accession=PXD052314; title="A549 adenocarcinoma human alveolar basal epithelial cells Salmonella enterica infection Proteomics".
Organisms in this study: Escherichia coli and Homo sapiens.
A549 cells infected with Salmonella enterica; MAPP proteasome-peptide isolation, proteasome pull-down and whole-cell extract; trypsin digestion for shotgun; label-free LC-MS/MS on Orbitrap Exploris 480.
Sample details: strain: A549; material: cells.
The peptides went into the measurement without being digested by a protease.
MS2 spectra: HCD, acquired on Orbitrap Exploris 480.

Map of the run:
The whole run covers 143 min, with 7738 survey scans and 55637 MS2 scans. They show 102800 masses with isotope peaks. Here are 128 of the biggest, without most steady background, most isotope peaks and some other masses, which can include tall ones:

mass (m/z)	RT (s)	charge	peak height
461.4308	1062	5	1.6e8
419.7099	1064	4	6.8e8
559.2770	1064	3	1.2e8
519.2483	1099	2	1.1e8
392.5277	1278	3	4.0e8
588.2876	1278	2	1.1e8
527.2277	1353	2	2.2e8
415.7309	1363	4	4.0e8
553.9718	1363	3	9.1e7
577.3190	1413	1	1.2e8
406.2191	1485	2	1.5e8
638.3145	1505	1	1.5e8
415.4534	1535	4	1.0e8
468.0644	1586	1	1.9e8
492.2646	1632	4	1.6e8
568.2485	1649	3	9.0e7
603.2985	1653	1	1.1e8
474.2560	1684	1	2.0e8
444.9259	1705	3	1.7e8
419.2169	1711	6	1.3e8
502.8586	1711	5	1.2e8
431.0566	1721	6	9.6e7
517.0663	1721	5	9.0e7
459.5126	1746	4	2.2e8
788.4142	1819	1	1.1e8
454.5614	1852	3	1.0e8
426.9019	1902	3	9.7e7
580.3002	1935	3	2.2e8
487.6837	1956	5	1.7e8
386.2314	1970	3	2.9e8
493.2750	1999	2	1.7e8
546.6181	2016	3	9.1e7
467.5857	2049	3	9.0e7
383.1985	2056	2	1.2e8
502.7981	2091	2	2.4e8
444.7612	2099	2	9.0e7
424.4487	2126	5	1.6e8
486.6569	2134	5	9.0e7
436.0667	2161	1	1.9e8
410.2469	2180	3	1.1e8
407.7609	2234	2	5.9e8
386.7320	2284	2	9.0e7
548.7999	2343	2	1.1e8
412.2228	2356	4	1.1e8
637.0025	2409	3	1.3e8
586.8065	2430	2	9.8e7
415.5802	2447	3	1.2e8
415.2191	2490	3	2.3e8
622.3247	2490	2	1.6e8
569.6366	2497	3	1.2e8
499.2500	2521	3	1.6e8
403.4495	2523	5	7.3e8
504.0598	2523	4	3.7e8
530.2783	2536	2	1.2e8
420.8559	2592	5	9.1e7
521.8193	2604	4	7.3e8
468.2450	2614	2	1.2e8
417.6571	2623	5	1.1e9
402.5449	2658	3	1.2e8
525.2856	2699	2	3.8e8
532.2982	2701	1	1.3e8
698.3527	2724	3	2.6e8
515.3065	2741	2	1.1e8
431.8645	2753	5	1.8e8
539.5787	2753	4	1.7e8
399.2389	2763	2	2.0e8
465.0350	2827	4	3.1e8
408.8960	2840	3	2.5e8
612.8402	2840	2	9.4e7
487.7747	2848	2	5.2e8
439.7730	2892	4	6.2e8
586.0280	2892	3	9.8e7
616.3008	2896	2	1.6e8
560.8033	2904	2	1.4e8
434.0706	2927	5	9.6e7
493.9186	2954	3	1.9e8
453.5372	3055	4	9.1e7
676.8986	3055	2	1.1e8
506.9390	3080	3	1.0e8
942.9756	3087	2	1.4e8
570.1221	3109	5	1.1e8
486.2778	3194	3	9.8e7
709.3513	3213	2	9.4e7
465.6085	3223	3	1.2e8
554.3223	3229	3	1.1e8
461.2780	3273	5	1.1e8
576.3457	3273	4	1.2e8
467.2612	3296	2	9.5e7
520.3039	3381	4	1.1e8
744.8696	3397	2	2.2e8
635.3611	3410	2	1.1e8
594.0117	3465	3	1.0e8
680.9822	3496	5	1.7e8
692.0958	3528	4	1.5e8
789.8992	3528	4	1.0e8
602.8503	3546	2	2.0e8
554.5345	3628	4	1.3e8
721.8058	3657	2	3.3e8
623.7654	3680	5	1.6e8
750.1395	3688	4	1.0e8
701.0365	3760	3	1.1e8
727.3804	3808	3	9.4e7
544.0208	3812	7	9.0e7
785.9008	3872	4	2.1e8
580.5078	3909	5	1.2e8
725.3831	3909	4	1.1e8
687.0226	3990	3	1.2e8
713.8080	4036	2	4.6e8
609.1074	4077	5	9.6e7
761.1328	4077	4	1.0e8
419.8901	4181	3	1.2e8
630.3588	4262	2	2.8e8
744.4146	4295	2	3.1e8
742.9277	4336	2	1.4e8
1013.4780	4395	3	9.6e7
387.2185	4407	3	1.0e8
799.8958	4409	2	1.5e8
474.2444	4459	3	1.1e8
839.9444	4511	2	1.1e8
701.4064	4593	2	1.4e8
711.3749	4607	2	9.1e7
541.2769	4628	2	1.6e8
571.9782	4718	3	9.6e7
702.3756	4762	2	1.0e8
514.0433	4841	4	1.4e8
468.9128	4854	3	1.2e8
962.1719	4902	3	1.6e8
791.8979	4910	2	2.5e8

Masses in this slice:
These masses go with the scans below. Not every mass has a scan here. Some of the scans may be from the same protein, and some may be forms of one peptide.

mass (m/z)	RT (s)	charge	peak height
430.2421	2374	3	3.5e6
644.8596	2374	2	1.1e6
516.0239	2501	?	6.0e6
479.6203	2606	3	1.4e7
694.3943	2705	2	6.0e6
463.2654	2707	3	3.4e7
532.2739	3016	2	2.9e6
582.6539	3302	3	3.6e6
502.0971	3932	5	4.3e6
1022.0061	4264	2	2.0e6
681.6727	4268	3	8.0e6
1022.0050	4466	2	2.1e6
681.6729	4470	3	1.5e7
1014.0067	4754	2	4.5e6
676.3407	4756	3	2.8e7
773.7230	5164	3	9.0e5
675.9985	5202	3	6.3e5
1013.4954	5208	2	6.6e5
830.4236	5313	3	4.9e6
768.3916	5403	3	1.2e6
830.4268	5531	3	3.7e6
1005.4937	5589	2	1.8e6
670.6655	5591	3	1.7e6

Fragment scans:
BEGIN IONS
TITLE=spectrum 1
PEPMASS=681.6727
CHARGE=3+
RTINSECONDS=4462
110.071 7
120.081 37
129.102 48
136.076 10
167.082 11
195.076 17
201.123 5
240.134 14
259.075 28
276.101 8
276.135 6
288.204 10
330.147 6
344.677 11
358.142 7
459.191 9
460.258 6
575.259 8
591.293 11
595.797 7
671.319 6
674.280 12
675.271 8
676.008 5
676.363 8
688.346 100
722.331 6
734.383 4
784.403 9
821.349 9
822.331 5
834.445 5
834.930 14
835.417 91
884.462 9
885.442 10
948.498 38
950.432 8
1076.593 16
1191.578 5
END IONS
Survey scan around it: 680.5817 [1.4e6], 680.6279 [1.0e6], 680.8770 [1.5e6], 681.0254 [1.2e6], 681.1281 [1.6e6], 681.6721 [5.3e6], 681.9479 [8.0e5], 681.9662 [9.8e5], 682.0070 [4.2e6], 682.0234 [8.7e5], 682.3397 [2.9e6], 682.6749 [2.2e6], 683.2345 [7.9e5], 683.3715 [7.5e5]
Peptide candidates: {"QM(ox)VTTDFQKIFPMGDRL": "confident, 99%"}
Protein: Proteasome subunit beta type-3 (PSMB3, P49720)
Labelled peaks: 120.081 [immonium F]; 201.123 [int VT]; 259.075 [b2-NH3]; 276.101 [b2]; 276.135 [int FQ]; 288.204 [y2]; 344.677 [y6^2]; 358.142 [b3-NH3]; 459.191 [b4-NH3]; 460.258 [y4]; 591.293 [y5]; 595.797 [b10-H2O^2]; 671.319 [y6-NH3]; 674.280 [b6-H2O]; 675.271 [b6-NH3]; 676.363 [y11^2]; 688.346 [y6]; 784.403 [y13^2]; 821.349 [b7-H2O]; 822.331 [b7-NH3]; 834.930 [y14^2]; 835.417 [y7]; 884.462 [y15^2]; 948.498 [y8]; 1076.593 [y9]; 1191.578 [b10-NH3]

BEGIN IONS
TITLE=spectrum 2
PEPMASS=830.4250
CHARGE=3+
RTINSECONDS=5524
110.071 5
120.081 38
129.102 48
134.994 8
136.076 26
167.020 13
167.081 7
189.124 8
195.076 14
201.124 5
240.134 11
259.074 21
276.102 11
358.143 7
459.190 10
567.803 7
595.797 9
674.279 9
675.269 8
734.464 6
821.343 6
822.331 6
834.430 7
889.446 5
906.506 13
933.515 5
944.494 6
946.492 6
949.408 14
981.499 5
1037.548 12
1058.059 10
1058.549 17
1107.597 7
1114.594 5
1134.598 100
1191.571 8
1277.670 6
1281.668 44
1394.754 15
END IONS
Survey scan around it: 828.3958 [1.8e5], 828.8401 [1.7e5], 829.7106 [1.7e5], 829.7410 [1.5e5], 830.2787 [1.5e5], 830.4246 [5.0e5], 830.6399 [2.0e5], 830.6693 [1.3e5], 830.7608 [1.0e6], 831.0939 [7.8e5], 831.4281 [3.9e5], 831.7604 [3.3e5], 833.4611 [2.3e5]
Compared with scan 1, the neutral mass is about 446.26 Da heavier. The peaks in common include scan 1's b2. Moved by the same mass, divided by the ion's charge: that scan's y2 to 734.464 (y6 here), y4 to 906.506 (y8 here), y5 to 1037.548 (y9 here), y6 to 1134.598 (y10 here), y6^2 to 567.803 (y10^2 here).
Peptide candidates: {"QM(ox)VTTDFQKIFPMGDRLYIGL": "fairly confident, 90%"}
Protein: Proteasome subunit beta type-3 (PSMB3, P49720)
Labelled peaks: 120.081 [immonium F]; 136.076 [immonium Y]; 189.124 [y2]; 201.124 [int VT]; 259.074 [b2-NH3]; 276.102 [b2]; 358.143 [b3-NH3]; 459.190 [b4-NH3]; 567.803 [y10^2]; 595.797 [b10-H2O^2]; 674.279 [b6-H2O]; 675.269 [b6-NH3]; 734.464 [y6]; 821.343 [b7-H2O]; 822.331 [b7-NH3]; 906.506 [y8]; 949.408 [b8-H2O]; 1037.548 [y9]; 1058.059 [y18^2]; 1107.597 [y19^2]; 1134.598 [y10]; 1191.571 [b10-NH3]; 1281.668 [y11]; 1394.754 [y12]

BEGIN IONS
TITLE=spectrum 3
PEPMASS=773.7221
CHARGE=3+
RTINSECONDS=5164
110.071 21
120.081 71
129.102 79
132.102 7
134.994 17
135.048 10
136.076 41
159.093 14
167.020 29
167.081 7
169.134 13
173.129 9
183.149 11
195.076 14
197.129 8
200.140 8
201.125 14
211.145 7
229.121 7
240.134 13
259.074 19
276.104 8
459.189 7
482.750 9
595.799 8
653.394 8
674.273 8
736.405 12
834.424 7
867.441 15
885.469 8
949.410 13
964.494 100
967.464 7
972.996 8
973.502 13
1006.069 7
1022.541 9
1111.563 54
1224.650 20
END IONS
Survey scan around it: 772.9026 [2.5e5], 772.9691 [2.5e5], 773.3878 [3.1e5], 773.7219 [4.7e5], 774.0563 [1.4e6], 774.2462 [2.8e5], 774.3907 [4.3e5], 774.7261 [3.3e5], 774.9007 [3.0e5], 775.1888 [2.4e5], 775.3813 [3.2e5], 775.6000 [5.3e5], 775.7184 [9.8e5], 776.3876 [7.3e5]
Relative to scan 2, this peptide measures about 170.11 Da lighter. The peaks in common include scan 2's b2. Shifted by that mass, divided by the ion's charge: that scan's y8 to 736.405 (y6 here), y9 to 867.441 (y7 here), y10 to 964.494 (y8 here), y10^2 to 482.750 (y8^2 here), y11 to 1111.563 (y9 here).
Peptide candidates: {"QM(ox)VTTDFQKIFPMGDRLYI": "fairly confident, 90%"}
Protein: Proteasome subunit beta type-3 (PSMB3, P49720)
Labelled peaks: 120.081 [immonium F]; 132.102 [y1]; 136.076 [immonium Y]; 173.129 [int VT-CO]; 201.125 [int VT]; 259.074 [b2-NH3]; 276.104 [b2]; 459.189 [b4-NH3]; 482.750 [y8^2]; 595.799 [b10-H2O^2]; 736.405 [y6]; 867.441 [y7]; 949.410 [b8-H2O]; 964.494 [y8]; 972.996 [y16^2]; 973.502 [y16^2 13C]; 1022.541 [y17^2]; 1111.563 [y9]; 1224.650 [y10]

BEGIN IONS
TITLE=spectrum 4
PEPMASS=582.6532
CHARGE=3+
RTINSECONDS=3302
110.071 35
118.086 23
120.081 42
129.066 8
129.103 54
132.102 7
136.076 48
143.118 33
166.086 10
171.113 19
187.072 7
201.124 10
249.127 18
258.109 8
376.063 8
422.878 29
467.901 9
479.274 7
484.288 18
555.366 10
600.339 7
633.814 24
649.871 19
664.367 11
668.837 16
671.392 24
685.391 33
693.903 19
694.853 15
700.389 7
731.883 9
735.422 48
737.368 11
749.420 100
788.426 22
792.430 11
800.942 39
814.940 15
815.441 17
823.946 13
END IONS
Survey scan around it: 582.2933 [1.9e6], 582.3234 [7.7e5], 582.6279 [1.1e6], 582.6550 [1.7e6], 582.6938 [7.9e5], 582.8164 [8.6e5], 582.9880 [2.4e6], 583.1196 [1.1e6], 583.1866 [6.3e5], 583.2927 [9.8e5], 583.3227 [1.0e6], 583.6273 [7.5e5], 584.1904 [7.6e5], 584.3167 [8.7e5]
Peptide candidates: {"VAIAADRRFGIQAQMV": "fairly confident, 90%"}
Protein: Proteasome subunit beta type-3 (PSMB3, P49720)
Labelled peaks: 118.086 [y1]; 120.081 [immonium F]; 143.118 [a2]; 171.113 [b2]; 187.072 [int AD]; 249.127 [y2]; 258.109 [int AAD]; 649.871 [b12^2]; 685.391 [b13^2]; 731.883 [y13^2]; 749.420 [b14^2]; 788.426 [y14^2]; 814.940 [b15^2]; 815.441 [b15^2 13C]; 823.946 [y15^2]

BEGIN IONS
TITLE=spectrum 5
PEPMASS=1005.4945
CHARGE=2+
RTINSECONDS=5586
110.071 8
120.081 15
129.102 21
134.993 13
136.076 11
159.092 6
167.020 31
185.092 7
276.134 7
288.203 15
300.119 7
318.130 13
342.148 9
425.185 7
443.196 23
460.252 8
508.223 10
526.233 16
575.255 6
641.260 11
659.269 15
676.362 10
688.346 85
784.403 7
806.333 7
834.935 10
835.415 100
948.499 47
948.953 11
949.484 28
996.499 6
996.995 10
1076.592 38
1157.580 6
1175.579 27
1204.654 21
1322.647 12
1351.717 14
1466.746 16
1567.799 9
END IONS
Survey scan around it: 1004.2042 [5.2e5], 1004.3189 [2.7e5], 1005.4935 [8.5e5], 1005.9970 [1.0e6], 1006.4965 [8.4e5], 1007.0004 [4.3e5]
Against scan 1, this peptide measures about 33.02 Da lighter. Shared peaks include that scan's y2, y4, y6, y7, y8, y9, y11^2 and y13^2.
Peptide candidates: {"(pyro)-QMVTTDFQKIFPMGDRL": "confident, 99%"}
Protein: Proteasome subunit beta type-3 (PSMB3, P49720)
Labelled peaks: 120.081 [immonium F]; 276.134 [int FQ]; 288.203 [y2]; 300.119 [int TTD-H2O]; 318.130 [int TTD]; 342.148 [b3]; 425.185 [b4-H2O]; 443.196 [b4]; 460.252 [y4]; 526.233 [b5-H2O]; 641.260 [b6-H2O]; 659.269 [b6]; 676.362 [y11^2]; 688.346 [y6]; 784.403 [y13^2]; 806.333 [b7]; 835.415 [y7]; 948.499 [y8]; 996.499 [precursor-H2O^2]; 996.995 [precursor-H2O^2 13C]; 1076.592 [y9]; 1175.579 [b10]; 1204.654 [y10]; 1322.647 [b11]; 1351.717 [y11]; 1466.746 [y12]; 1567.799 [y13]

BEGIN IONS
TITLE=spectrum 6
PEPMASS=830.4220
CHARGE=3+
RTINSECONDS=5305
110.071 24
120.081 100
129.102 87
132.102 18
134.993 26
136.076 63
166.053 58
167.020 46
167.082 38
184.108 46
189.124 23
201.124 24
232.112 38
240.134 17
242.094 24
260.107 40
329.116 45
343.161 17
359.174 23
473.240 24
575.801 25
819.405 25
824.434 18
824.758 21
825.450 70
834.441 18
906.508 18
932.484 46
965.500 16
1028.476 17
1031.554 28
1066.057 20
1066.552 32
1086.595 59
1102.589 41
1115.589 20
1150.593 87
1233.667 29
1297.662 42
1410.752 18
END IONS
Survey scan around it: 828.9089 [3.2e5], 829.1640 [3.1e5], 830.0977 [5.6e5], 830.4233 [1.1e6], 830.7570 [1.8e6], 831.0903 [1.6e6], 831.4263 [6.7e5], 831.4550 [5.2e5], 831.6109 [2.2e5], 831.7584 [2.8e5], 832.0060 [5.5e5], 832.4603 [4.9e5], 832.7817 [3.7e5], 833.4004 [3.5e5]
Peptide candidates: {"QMVTTDFQKIFPM(ox)GDRLYIGL": "fairly confident, 90%"}
Protein: Proteasome subunit beta type-3 (PSMB3, P49720)
Labelled peaks: 120.081 [immonium F]; 132.102 [y1]; 136.076 [immonium Y]; 189.124 [y2]; 201.124 [int VT]; 232.112 [a2]; 242.094 [b2-H2O]; 260.107 [b2]; 359.174 [b3]; 575.801 [y10^2]; 824.758 [precursor-NH3^3]; 825.450 [y14-NH3^2]; 906.508 [y8]; 1066.057 [y18^2]; 1066.552 [y18^2 13C]; 1086.595 [y10-CH4SO]; 1115.589 [y19^2]; 1150.593 [y10]; 1233.667 [y11-CH4SO]; 1297.662 [y11]; 1410.752 [y12]

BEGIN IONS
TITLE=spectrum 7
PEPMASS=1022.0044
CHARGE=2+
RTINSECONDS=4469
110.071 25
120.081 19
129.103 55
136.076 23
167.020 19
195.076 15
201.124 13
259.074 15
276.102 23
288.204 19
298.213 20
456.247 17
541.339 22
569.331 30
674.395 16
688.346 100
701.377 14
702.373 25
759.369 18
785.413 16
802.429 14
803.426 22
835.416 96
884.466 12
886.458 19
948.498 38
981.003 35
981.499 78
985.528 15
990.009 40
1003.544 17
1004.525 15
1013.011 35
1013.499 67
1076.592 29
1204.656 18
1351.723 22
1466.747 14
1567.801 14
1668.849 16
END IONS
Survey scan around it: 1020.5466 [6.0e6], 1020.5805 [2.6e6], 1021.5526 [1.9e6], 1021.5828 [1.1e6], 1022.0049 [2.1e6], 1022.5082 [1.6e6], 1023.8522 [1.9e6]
Same neutral mass as scan 1, at another charge and at about the same time. Recurring here: scan 1's b2, y2, y6, y7, y8, y9 and y15^2.
Peptide candidates: {"QM(ox)VTTDFQKIFPMGDRL": "confident, 99%"}
Protein: Proteasome subunit beta type-3 (PSMB3, P49720)
Labelled peaks: 120.081 [immonium F]; 201.124 [int VT]; 259.074 [b2-NH3]; 276.102 [b2]; 288.204 [y2]; 688.346 [y6]; 835.416 [y7]; 884.466 [y15^2]; 948.498 [y8]; 990.009 [precursor-CH4SO^2]; 1013.011 [precursor-H2O^2]; 1013.499 [precursor-NH3^2]; 1076.592 [y9]; 1204.656 [y10]; 1351.723 [y11]; 1466.747 [y12]; 1567.801 [y13]; 1668.849 [y14]

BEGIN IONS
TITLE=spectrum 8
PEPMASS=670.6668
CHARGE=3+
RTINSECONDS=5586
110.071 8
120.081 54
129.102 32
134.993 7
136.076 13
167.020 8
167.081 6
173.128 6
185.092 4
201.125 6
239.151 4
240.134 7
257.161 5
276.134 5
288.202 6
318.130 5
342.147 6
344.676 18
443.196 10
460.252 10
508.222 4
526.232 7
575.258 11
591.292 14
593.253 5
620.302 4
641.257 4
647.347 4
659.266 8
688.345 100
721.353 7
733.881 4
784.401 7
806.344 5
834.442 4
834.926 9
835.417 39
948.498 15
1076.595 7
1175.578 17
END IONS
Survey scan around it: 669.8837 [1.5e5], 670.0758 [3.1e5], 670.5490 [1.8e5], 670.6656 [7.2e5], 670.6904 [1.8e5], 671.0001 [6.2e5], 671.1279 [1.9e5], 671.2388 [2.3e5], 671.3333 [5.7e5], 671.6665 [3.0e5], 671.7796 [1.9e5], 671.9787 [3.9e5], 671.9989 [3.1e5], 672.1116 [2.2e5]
The same neutral mass as scan 5, at another charge and at about the same time. Recurring here: scan 5's b10, y2, y4, y6, y7, y8, y9 and y13^2.
Peptide candidates: {"(pyro)-QMVTTDFQKIFPMGDRL": "confident, 99%"}
Protein: Proteasome subunit beta type-3 (PSMB3, P49720)
Labelled peaks: 120.081 [immonium F]; 173.128 [int VT-CO]; 201.125 [int VT]; 257.161 [int QK]; 276.134 [int FQ]; 288.202 [y2]; 318.130 [int TTD]; 342.147 [b3]; 344.676 [y6^2]; 443.196 [b4]; 460.252 [y4]; 526.232 [b5-H2O]; 591.292 [y5]; 641.257 [b6-H2O]; 659.266 [b6]; 688.345 [y6]; 733.881 [y12^2]; 784.401 [y13^2]; 806.344 [b7]; 834.926 [y14^2]; 835.417 [y7]; 948.498 [y8]; 1076.595 [y9]; 1175.578 [b10]

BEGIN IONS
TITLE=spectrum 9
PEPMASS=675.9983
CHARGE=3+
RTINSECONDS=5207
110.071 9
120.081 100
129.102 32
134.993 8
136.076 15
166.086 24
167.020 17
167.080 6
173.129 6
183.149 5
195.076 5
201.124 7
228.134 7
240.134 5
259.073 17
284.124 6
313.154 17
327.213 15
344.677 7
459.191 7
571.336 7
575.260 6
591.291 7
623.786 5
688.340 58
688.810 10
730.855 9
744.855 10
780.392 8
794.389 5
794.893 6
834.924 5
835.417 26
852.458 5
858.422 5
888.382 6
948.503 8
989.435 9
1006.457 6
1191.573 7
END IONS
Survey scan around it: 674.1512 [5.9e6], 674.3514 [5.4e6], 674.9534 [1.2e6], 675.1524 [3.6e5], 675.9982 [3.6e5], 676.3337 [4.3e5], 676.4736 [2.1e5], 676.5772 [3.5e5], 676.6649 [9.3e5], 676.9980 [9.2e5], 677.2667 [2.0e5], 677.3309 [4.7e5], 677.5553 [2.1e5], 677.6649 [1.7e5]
Relative to scan 8, the neutral mass is about 15.99 Da heavier. The peaks in common include scan 8's y5, y6, y6^2, y7, y8 and y14^2. Moved by the same mass: that scan's b4 to 459.191, b10 to 1191.573.
Peptide candidates: {"(pyro)-QM(ox)VTTDFQKIFPMGDRL": "fairly confident, 90%"}
Protein: Proteasome subunit beta type-3 (PSMB3, P49720)
Labelled peaks: 120.081 [immonium F]; 173.129 [int VT-CO]; 195.076 [b2-CH4SO]; 201.124 [int VT]; 259.073 [b2]; 344.677 [y6^2]; 459.191 [b4]; 591.291 [y5]; 688.340 [y6]; 834.924 [y14^2]; 835.417 [y7]; 948.503 [y8]; 1191.573 [b10]

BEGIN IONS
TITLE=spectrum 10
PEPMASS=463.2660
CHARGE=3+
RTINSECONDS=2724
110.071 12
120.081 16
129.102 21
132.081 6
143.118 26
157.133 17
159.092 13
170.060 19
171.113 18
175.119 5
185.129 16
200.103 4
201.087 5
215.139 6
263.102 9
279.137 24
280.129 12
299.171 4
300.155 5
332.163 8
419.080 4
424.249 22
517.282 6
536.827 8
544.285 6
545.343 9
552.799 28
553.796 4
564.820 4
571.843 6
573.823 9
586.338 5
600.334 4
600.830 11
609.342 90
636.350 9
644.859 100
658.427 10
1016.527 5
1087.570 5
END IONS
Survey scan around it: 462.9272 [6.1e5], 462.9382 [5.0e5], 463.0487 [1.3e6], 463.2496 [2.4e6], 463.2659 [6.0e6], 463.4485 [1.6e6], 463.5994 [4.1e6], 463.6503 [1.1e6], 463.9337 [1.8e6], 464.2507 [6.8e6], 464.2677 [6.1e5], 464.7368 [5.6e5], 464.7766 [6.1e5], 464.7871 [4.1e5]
Against scan 4, the neutral mass is about 358.16 Da lighter. Shared peaks include scan 4's b2. Shifted by that mass, divided by the ion's charge: scan 4's y13^2 to 552.799 (y10^2 here), y14^2 to 609.342 (y11^2 here), y15^2 to 644.859 (y12^2 here).
Peptide candidates: {"VAIAADRRFGIQA": "fairly confident, 90%"}
Protein: Proteasome subunit beta type-3 (PSMB3, P49720)
Labelled peaks: 120.081 [immonium F]; 143.118 [a2]; 157.133 [int AI-CO]; 171.113 [b2]; 185.129 [int AI]; 200.103 [y2-H2O]; 201.087 [y2-NH3]; 299.171 [int GIQ]; 424.249 [y7^2]; 517.282 [y9^2]; 544.285 [y10-NH3^2]; 552.799 [y10^2]; 600.334 [y11-H2O^2]; 600.830 [y11-NH3^2]; 609.342 [y11^2]; 636.350 [y12-NH3^2]; 644.859 [y12^2]; 1016.527 [y9-NH3]; 1087.570 [y10-NH3]

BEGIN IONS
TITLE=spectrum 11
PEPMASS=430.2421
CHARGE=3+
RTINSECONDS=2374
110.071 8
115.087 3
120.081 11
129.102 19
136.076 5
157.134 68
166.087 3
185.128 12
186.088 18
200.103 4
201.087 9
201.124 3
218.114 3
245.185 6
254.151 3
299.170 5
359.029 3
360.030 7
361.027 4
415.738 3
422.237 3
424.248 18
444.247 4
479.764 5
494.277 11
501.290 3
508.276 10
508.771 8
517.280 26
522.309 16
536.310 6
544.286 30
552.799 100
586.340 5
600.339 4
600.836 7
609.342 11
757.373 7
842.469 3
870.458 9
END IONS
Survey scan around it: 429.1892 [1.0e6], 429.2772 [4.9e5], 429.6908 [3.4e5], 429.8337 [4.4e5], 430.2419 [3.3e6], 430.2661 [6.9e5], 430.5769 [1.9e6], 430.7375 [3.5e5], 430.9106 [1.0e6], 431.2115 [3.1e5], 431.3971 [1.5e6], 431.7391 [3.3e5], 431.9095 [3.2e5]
Relative to scan 10, the neutral mass is about 99.07 Da lighter. Shared peaks include that scan's y7^2, y9^2, y10^2 and y11^2.
Peptide candidates: {"AIAADRRFGIQA": "confident, 99%"}
Protein: Proteasome subunit beta type-3 (PSMB3, P49720)
Labelled peaks: 120.081 [immonium F]; 157.134 [a2]; 185.128 [b2]; 200.103 [y2-H2O]; 201.087 [y2-NH3]; 218.114 [y2]; 299.170 [int GIQ]; 415.738 [y7-NH3^2]; 424.248 [y7^2]; 479.764 [b9^2]; 508.276 [y9-H2O^2]; 508.771 [y9-NH3^2]; 517.280 [y9^2]; 536.310 [b10^2]; 544.286 [y10-NH3^2]; 552.799 [y10^2]; 600.339 [b11^2]; 609.342 [y11^2]

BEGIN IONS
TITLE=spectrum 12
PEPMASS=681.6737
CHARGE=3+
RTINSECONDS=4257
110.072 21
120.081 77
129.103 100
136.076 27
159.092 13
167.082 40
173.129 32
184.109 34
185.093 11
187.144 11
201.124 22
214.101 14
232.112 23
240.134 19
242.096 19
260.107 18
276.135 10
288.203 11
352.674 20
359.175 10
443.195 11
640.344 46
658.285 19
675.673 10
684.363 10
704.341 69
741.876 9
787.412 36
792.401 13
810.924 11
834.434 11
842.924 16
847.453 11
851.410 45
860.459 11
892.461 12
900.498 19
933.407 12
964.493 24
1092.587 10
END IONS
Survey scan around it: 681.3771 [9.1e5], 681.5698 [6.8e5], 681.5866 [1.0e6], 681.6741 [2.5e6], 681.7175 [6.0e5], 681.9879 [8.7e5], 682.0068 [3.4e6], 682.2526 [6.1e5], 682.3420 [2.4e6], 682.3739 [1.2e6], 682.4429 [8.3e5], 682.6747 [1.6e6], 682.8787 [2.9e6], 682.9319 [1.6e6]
Compared with scan 6, the neutral mass is about 446.24 Da lighter. The peaks in common include scan 6's b2 and b3. Moved by the same mass, divided by the ion's charge: that scan's y10 to 704.341 (y6 here), y10^2 to 352.674 (y6^2 here), y11 to 851.410 (y7 here), y12 to 964.493 (y8 here), y18^2 to 842.924 (y14^2 here).
Peptide candidates: {"QMVTTDFQKIFPM(ox)GDRL": "confident, 99%"}
Protein: Proteasome subunit beta type-3 (PSMB3, P49720)
Labelled peaks: 120.081 [immonium F]; 173.129 [int VT-CO]; 201.124 [int VT]; 232.112 [a2]; 242.096 [b2-H2O]; 260.107 [b2]; 276.135 [int FQ]; 288.203 [y2]; 352.674 [y6^2]; 359.175 [b3]; 443.195 [b4-NH3]; 640.344 [y6-CH4SO]; 658.285 [b6-H2O]; 675.673 [precursor-H2O^3]; 684.363 [y11^2]; 704.341 [y6]; 741.876 [y12^2]; 787.412 [y7-CH4SO]; 792.401 [y13^2]; 810.924 [y14-CH4SO^2]; 842.924 [y14^2]; 851.410 [y7]; 860.459 [y15-CH4SO^2]; 892.461 [y15^2]; 900.498 [y8-CH4SO]; 933.407 [b8-H2O]; 964.493 [y8]; 1092.587 [y9]

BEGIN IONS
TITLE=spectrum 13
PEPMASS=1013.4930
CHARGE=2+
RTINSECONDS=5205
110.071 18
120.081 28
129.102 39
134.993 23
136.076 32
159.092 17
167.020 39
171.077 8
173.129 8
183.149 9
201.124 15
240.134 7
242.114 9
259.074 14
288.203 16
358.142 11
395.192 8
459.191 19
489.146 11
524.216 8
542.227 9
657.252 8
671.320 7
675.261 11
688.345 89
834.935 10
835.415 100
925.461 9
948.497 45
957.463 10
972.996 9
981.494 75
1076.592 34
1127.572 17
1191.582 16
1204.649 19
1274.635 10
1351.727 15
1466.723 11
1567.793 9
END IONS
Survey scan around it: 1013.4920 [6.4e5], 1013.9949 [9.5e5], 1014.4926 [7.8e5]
Same neutral mass as scan 9, at another charge and at about the same time. Shared peaks include that scan's b2, b4, b10, y6, y7, y8 and y14^2.
Peptide candidates: {"(pyro)-QM(ox)VTTDFQKIFPMGDRL": "confident, 99%"}
Protein: Proteasome subunit beta type-3 (PSMB3, P49720)
Labelled peaks: 120.081 [immonium F]; 173.129 [int VT-CO]; 201.124 [int VT]; 259.074 [b2]; 288.203 [y2]; 358.142 [b3]; 395.192 [b4-CH4SO]; 459.191 [b4]; 542.227 [b5-H2O]; 657.252 [b6-H2O]; 671.320 [y6-NH3]; 675.261 [b6]; 688.345 [y6]; 834.935 [y14^2]; 835.415 [y7]; 948.497 [y8]; 981.494 [precursor-CH4SO^2]; 1076.592 [y9]; 1127.572 [b10-CH4SO]; 1191.582 [b10]; 1204.649 [y10]; 1274.635 [b11-CH4SO]; 1351.727 [y11]; 1567.793 [y13]

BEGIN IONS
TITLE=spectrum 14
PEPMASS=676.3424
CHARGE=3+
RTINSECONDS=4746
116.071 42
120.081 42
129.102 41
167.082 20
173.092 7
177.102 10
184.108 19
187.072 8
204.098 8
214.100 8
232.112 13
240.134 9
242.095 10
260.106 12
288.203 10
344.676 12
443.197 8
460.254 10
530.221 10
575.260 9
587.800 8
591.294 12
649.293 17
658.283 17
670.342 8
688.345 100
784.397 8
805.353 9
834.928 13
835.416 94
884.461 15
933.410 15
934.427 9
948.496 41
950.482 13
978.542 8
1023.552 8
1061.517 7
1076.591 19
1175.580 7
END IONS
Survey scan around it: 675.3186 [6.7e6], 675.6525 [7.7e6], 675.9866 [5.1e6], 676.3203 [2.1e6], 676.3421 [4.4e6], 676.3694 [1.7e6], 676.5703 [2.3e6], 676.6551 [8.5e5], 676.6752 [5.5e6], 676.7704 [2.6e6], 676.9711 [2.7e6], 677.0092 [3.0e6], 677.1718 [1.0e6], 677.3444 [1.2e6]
Relative to scan 7, this peptide measures about 15.99 Da lighter. Shared peaks include that scan's y2, y6, y7, y8, y9 and y15^2. Shifted by that mass: scan 7's b2 to 260.106.
Peptide candidates: {"QMVTTDFQKIFPMGDRL": "confident, 99%"}
Protein: Proteasome subunit beta type-3 (PSMB3, P49720)
Labelled peaks: 120.081 [immonium F]; 232.112 [a2]; 242.095 [b2-H2O]; 260.106 [b2]; 288.203 [y2]; 344.676 [y6^2]; 443.197 [b4-NH3]; 460.254 [y4]; 587.800 [b10-H2O^2]; 591.294 [y5]; 658.283 [b6-H2O]; 670.342 [b11^2]; 688.345 [y6]; 784.397 [b13^2]; 805.353 [b7-H2O]; 834.928 [y14^2]; 835.416 [y7]; 884.461 [y15^2]; 933.410 [b8-H2O]; 948.496 [y8]; 1061.517 [b9-H2O]; 1076.591 [y9]; 1175.580 [b10-NH3]

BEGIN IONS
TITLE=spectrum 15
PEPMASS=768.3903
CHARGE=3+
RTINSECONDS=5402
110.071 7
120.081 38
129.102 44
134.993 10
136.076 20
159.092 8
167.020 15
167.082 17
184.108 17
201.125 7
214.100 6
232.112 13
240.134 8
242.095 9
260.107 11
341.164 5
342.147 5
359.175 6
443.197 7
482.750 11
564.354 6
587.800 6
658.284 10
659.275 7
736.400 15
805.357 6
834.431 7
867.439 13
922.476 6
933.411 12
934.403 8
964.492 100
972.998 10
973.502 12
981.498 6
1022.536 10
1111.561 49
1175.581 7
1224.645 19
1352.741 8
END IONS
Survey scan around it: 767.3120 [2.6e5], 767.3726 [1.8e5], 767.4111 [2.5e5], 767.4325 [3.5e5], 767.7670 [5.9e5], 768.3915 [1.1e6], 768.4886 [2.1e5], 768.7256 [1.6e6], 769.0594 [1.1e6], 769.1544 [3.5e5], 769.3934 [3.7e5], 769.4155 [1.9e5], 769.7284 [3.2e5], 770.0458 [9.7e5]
Relative to scan 3, the neutral mass is about 16.00 Da lighter. The peaks in common include scan 3's y6, y7, y8, y8^2, y9, y10, y16^2 and y17^2. Shifted by that mass: scan 3's b2 to 260.107.
Peptide candidates: {"QMVTTDFQKIFPMGDRLYI": "confident, 99%"}
Protein: Proteasome subunit beta type-3 (PSMB3, P49720)
Labelled peaks: 120.081 [immonium F]; 136.076 [immonium Y]; 201.125 [int VT]; 232.112 [a2]; 242.095 [b2-H2O]; 260.107 [b2]; 341.164 [b3-H2O]; 342.147 [b3-NH3]; 359.175 [b3]; 443.197 [b4-NH3]; 482.750 [y8^2]; 564.354 [y4]; 587.800 [b10-H2O^2]; 658.284 [b6-H2O]; 659.275 [b6-NH3]; 736.400 [y6]; 805.357 [b7-H2O]; 867.439 [y7]; 922.476 [y15^2]; 933.411 [b8-H2O]; 934.403 [b8-NH3]; 964.492 [y8]; 972.998 [y16^2]; 973.502 [y16^2 13C]; 1022.536 [y17^2]; 1111.561 [y9]; 1175.581 [b10-NH3]; 1224.645 [y10]; 1352.741 [y11]

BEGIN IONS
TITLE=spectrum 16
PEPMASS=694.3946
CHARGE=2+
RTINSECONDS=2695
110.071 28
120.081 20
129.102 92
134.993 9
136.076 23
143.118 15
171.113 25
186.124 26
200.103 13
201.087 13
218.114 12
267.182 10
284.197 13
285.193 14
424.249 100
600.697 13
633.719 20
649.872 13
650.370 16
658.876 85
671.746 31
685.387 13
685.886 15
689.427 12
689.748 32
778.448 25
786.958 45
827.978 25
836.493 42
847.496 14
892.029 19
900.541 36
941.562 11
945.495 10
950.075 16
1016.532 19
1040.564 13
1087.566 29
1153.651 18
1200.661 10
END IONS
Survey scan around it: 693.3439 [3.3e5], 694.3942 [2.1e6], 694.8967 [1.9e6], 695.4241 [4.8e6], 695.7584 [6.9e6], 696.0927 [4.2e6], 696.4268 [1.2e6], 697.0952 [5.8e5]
Relative to scan 11, this peptide measures about 99.07 Da heavier. The peaks in common include that scan's y2 and y7^2. Shifted by that mass, divided by the ion's charge: scan 11's b2 to 284.197 (b3 here), b11^2 to 649.872 (b12^2 here).
Peptide candidates: {"VAIAADRRFGIQA": "fairly confident, 90%"}
Protein: Proteasome subunit beta type-3 (PSMB3, P49720)
Labelled peaks: 120.081 [immonium F]; 143.118 [a2]; 171.113 [b2]; 200.103 [y2-H2O]; 201.087 [y2-NH3]; 218.114 [y2]; 284.197 [b3]; 424.249 [y7^2]; 649.872 [b12^2]; 650.370 [b12^2 13C]; 685.387 [precursor-H2O^2]; 685.886 [precursor-NH3^2]; 847.496 [y7]; 945.495 [y8-NH3]; 1016.532 [y9-NH3]; 1040.564 [b10-NH3]; 1087.566 [y10-NH3]; 1153.651 [b11-NH3]; 1200.661 [y11-NH3]

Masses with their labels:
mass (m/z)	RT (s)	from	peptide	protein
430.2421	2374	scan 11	AIAADRRFGIQA	PSMB3
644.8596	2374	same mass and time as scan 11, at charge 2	AIAADRRFGIQA	PSMB3
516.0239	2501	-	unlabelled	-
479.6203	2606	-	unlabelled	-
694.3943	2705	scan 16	VAIAADRRFGIQA	PSMB3
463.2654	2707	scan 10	VAIAADRRFGIQA	PSMB3
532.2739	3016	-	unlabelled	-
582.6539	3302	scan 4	VAIAADRRFGIQAQMV	PSMB3
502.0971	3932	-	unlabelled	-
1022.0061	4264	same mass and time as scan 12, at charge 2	QMVTTDFQKIFPM(ox)GDRL	PSMB3
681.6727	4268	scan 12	QMVTTDFQKIFPM(ox)GDRL	PSMB3
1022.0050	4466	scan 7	QM(ox)VTTDFQKIFPMGDRL	PSMB3
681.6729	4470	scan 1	QM(ox)VTTDFQKIFPMGDRL	PSMB3
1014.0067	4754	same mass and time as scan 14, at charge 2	QMVTTDFQKIFPMGDRL	PSMB3
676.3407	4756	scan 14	QMVTTDFQKIFPMGDRL	PSMB3
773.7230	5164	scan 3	QM(ox)VTTDFQKIFPMGDRLYI	PSMB3
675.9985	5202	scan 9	(pyro)-QM(ox)VTTDFQKIFPMGDRL	PSMB3
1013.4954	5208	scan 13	(pyro)-QM(ox)VTTDFQKIFPMGDRL	PSMB3
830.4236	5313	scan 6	QMVTTDFQKIFPM(ox)GDRLYIGL	PSMB3
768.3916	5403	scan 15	QMVTTDFQKIFPMGDRLYI	PSMB3
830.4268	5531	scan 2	QM(ox)VTTDFQKIFPMGDRLYIGL	PSMB3
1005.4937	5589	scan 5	(pyro)-QMVTTDFQKIFPMGDRL	PSMB3
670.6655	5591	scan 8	(pyro)-QMVTTDFQKIFPMGDRL	PSMB3

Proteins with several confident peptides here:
- Scans 1, 2, 3, 4, 5, 6, 7, 8, 9, 10, 11, 12, 13, 14, 15 and 16: 6 peptides of Proteasome subunit beta type-3 (PSMB3, P49720). These scans cover residues 20-53 of its 205 residues.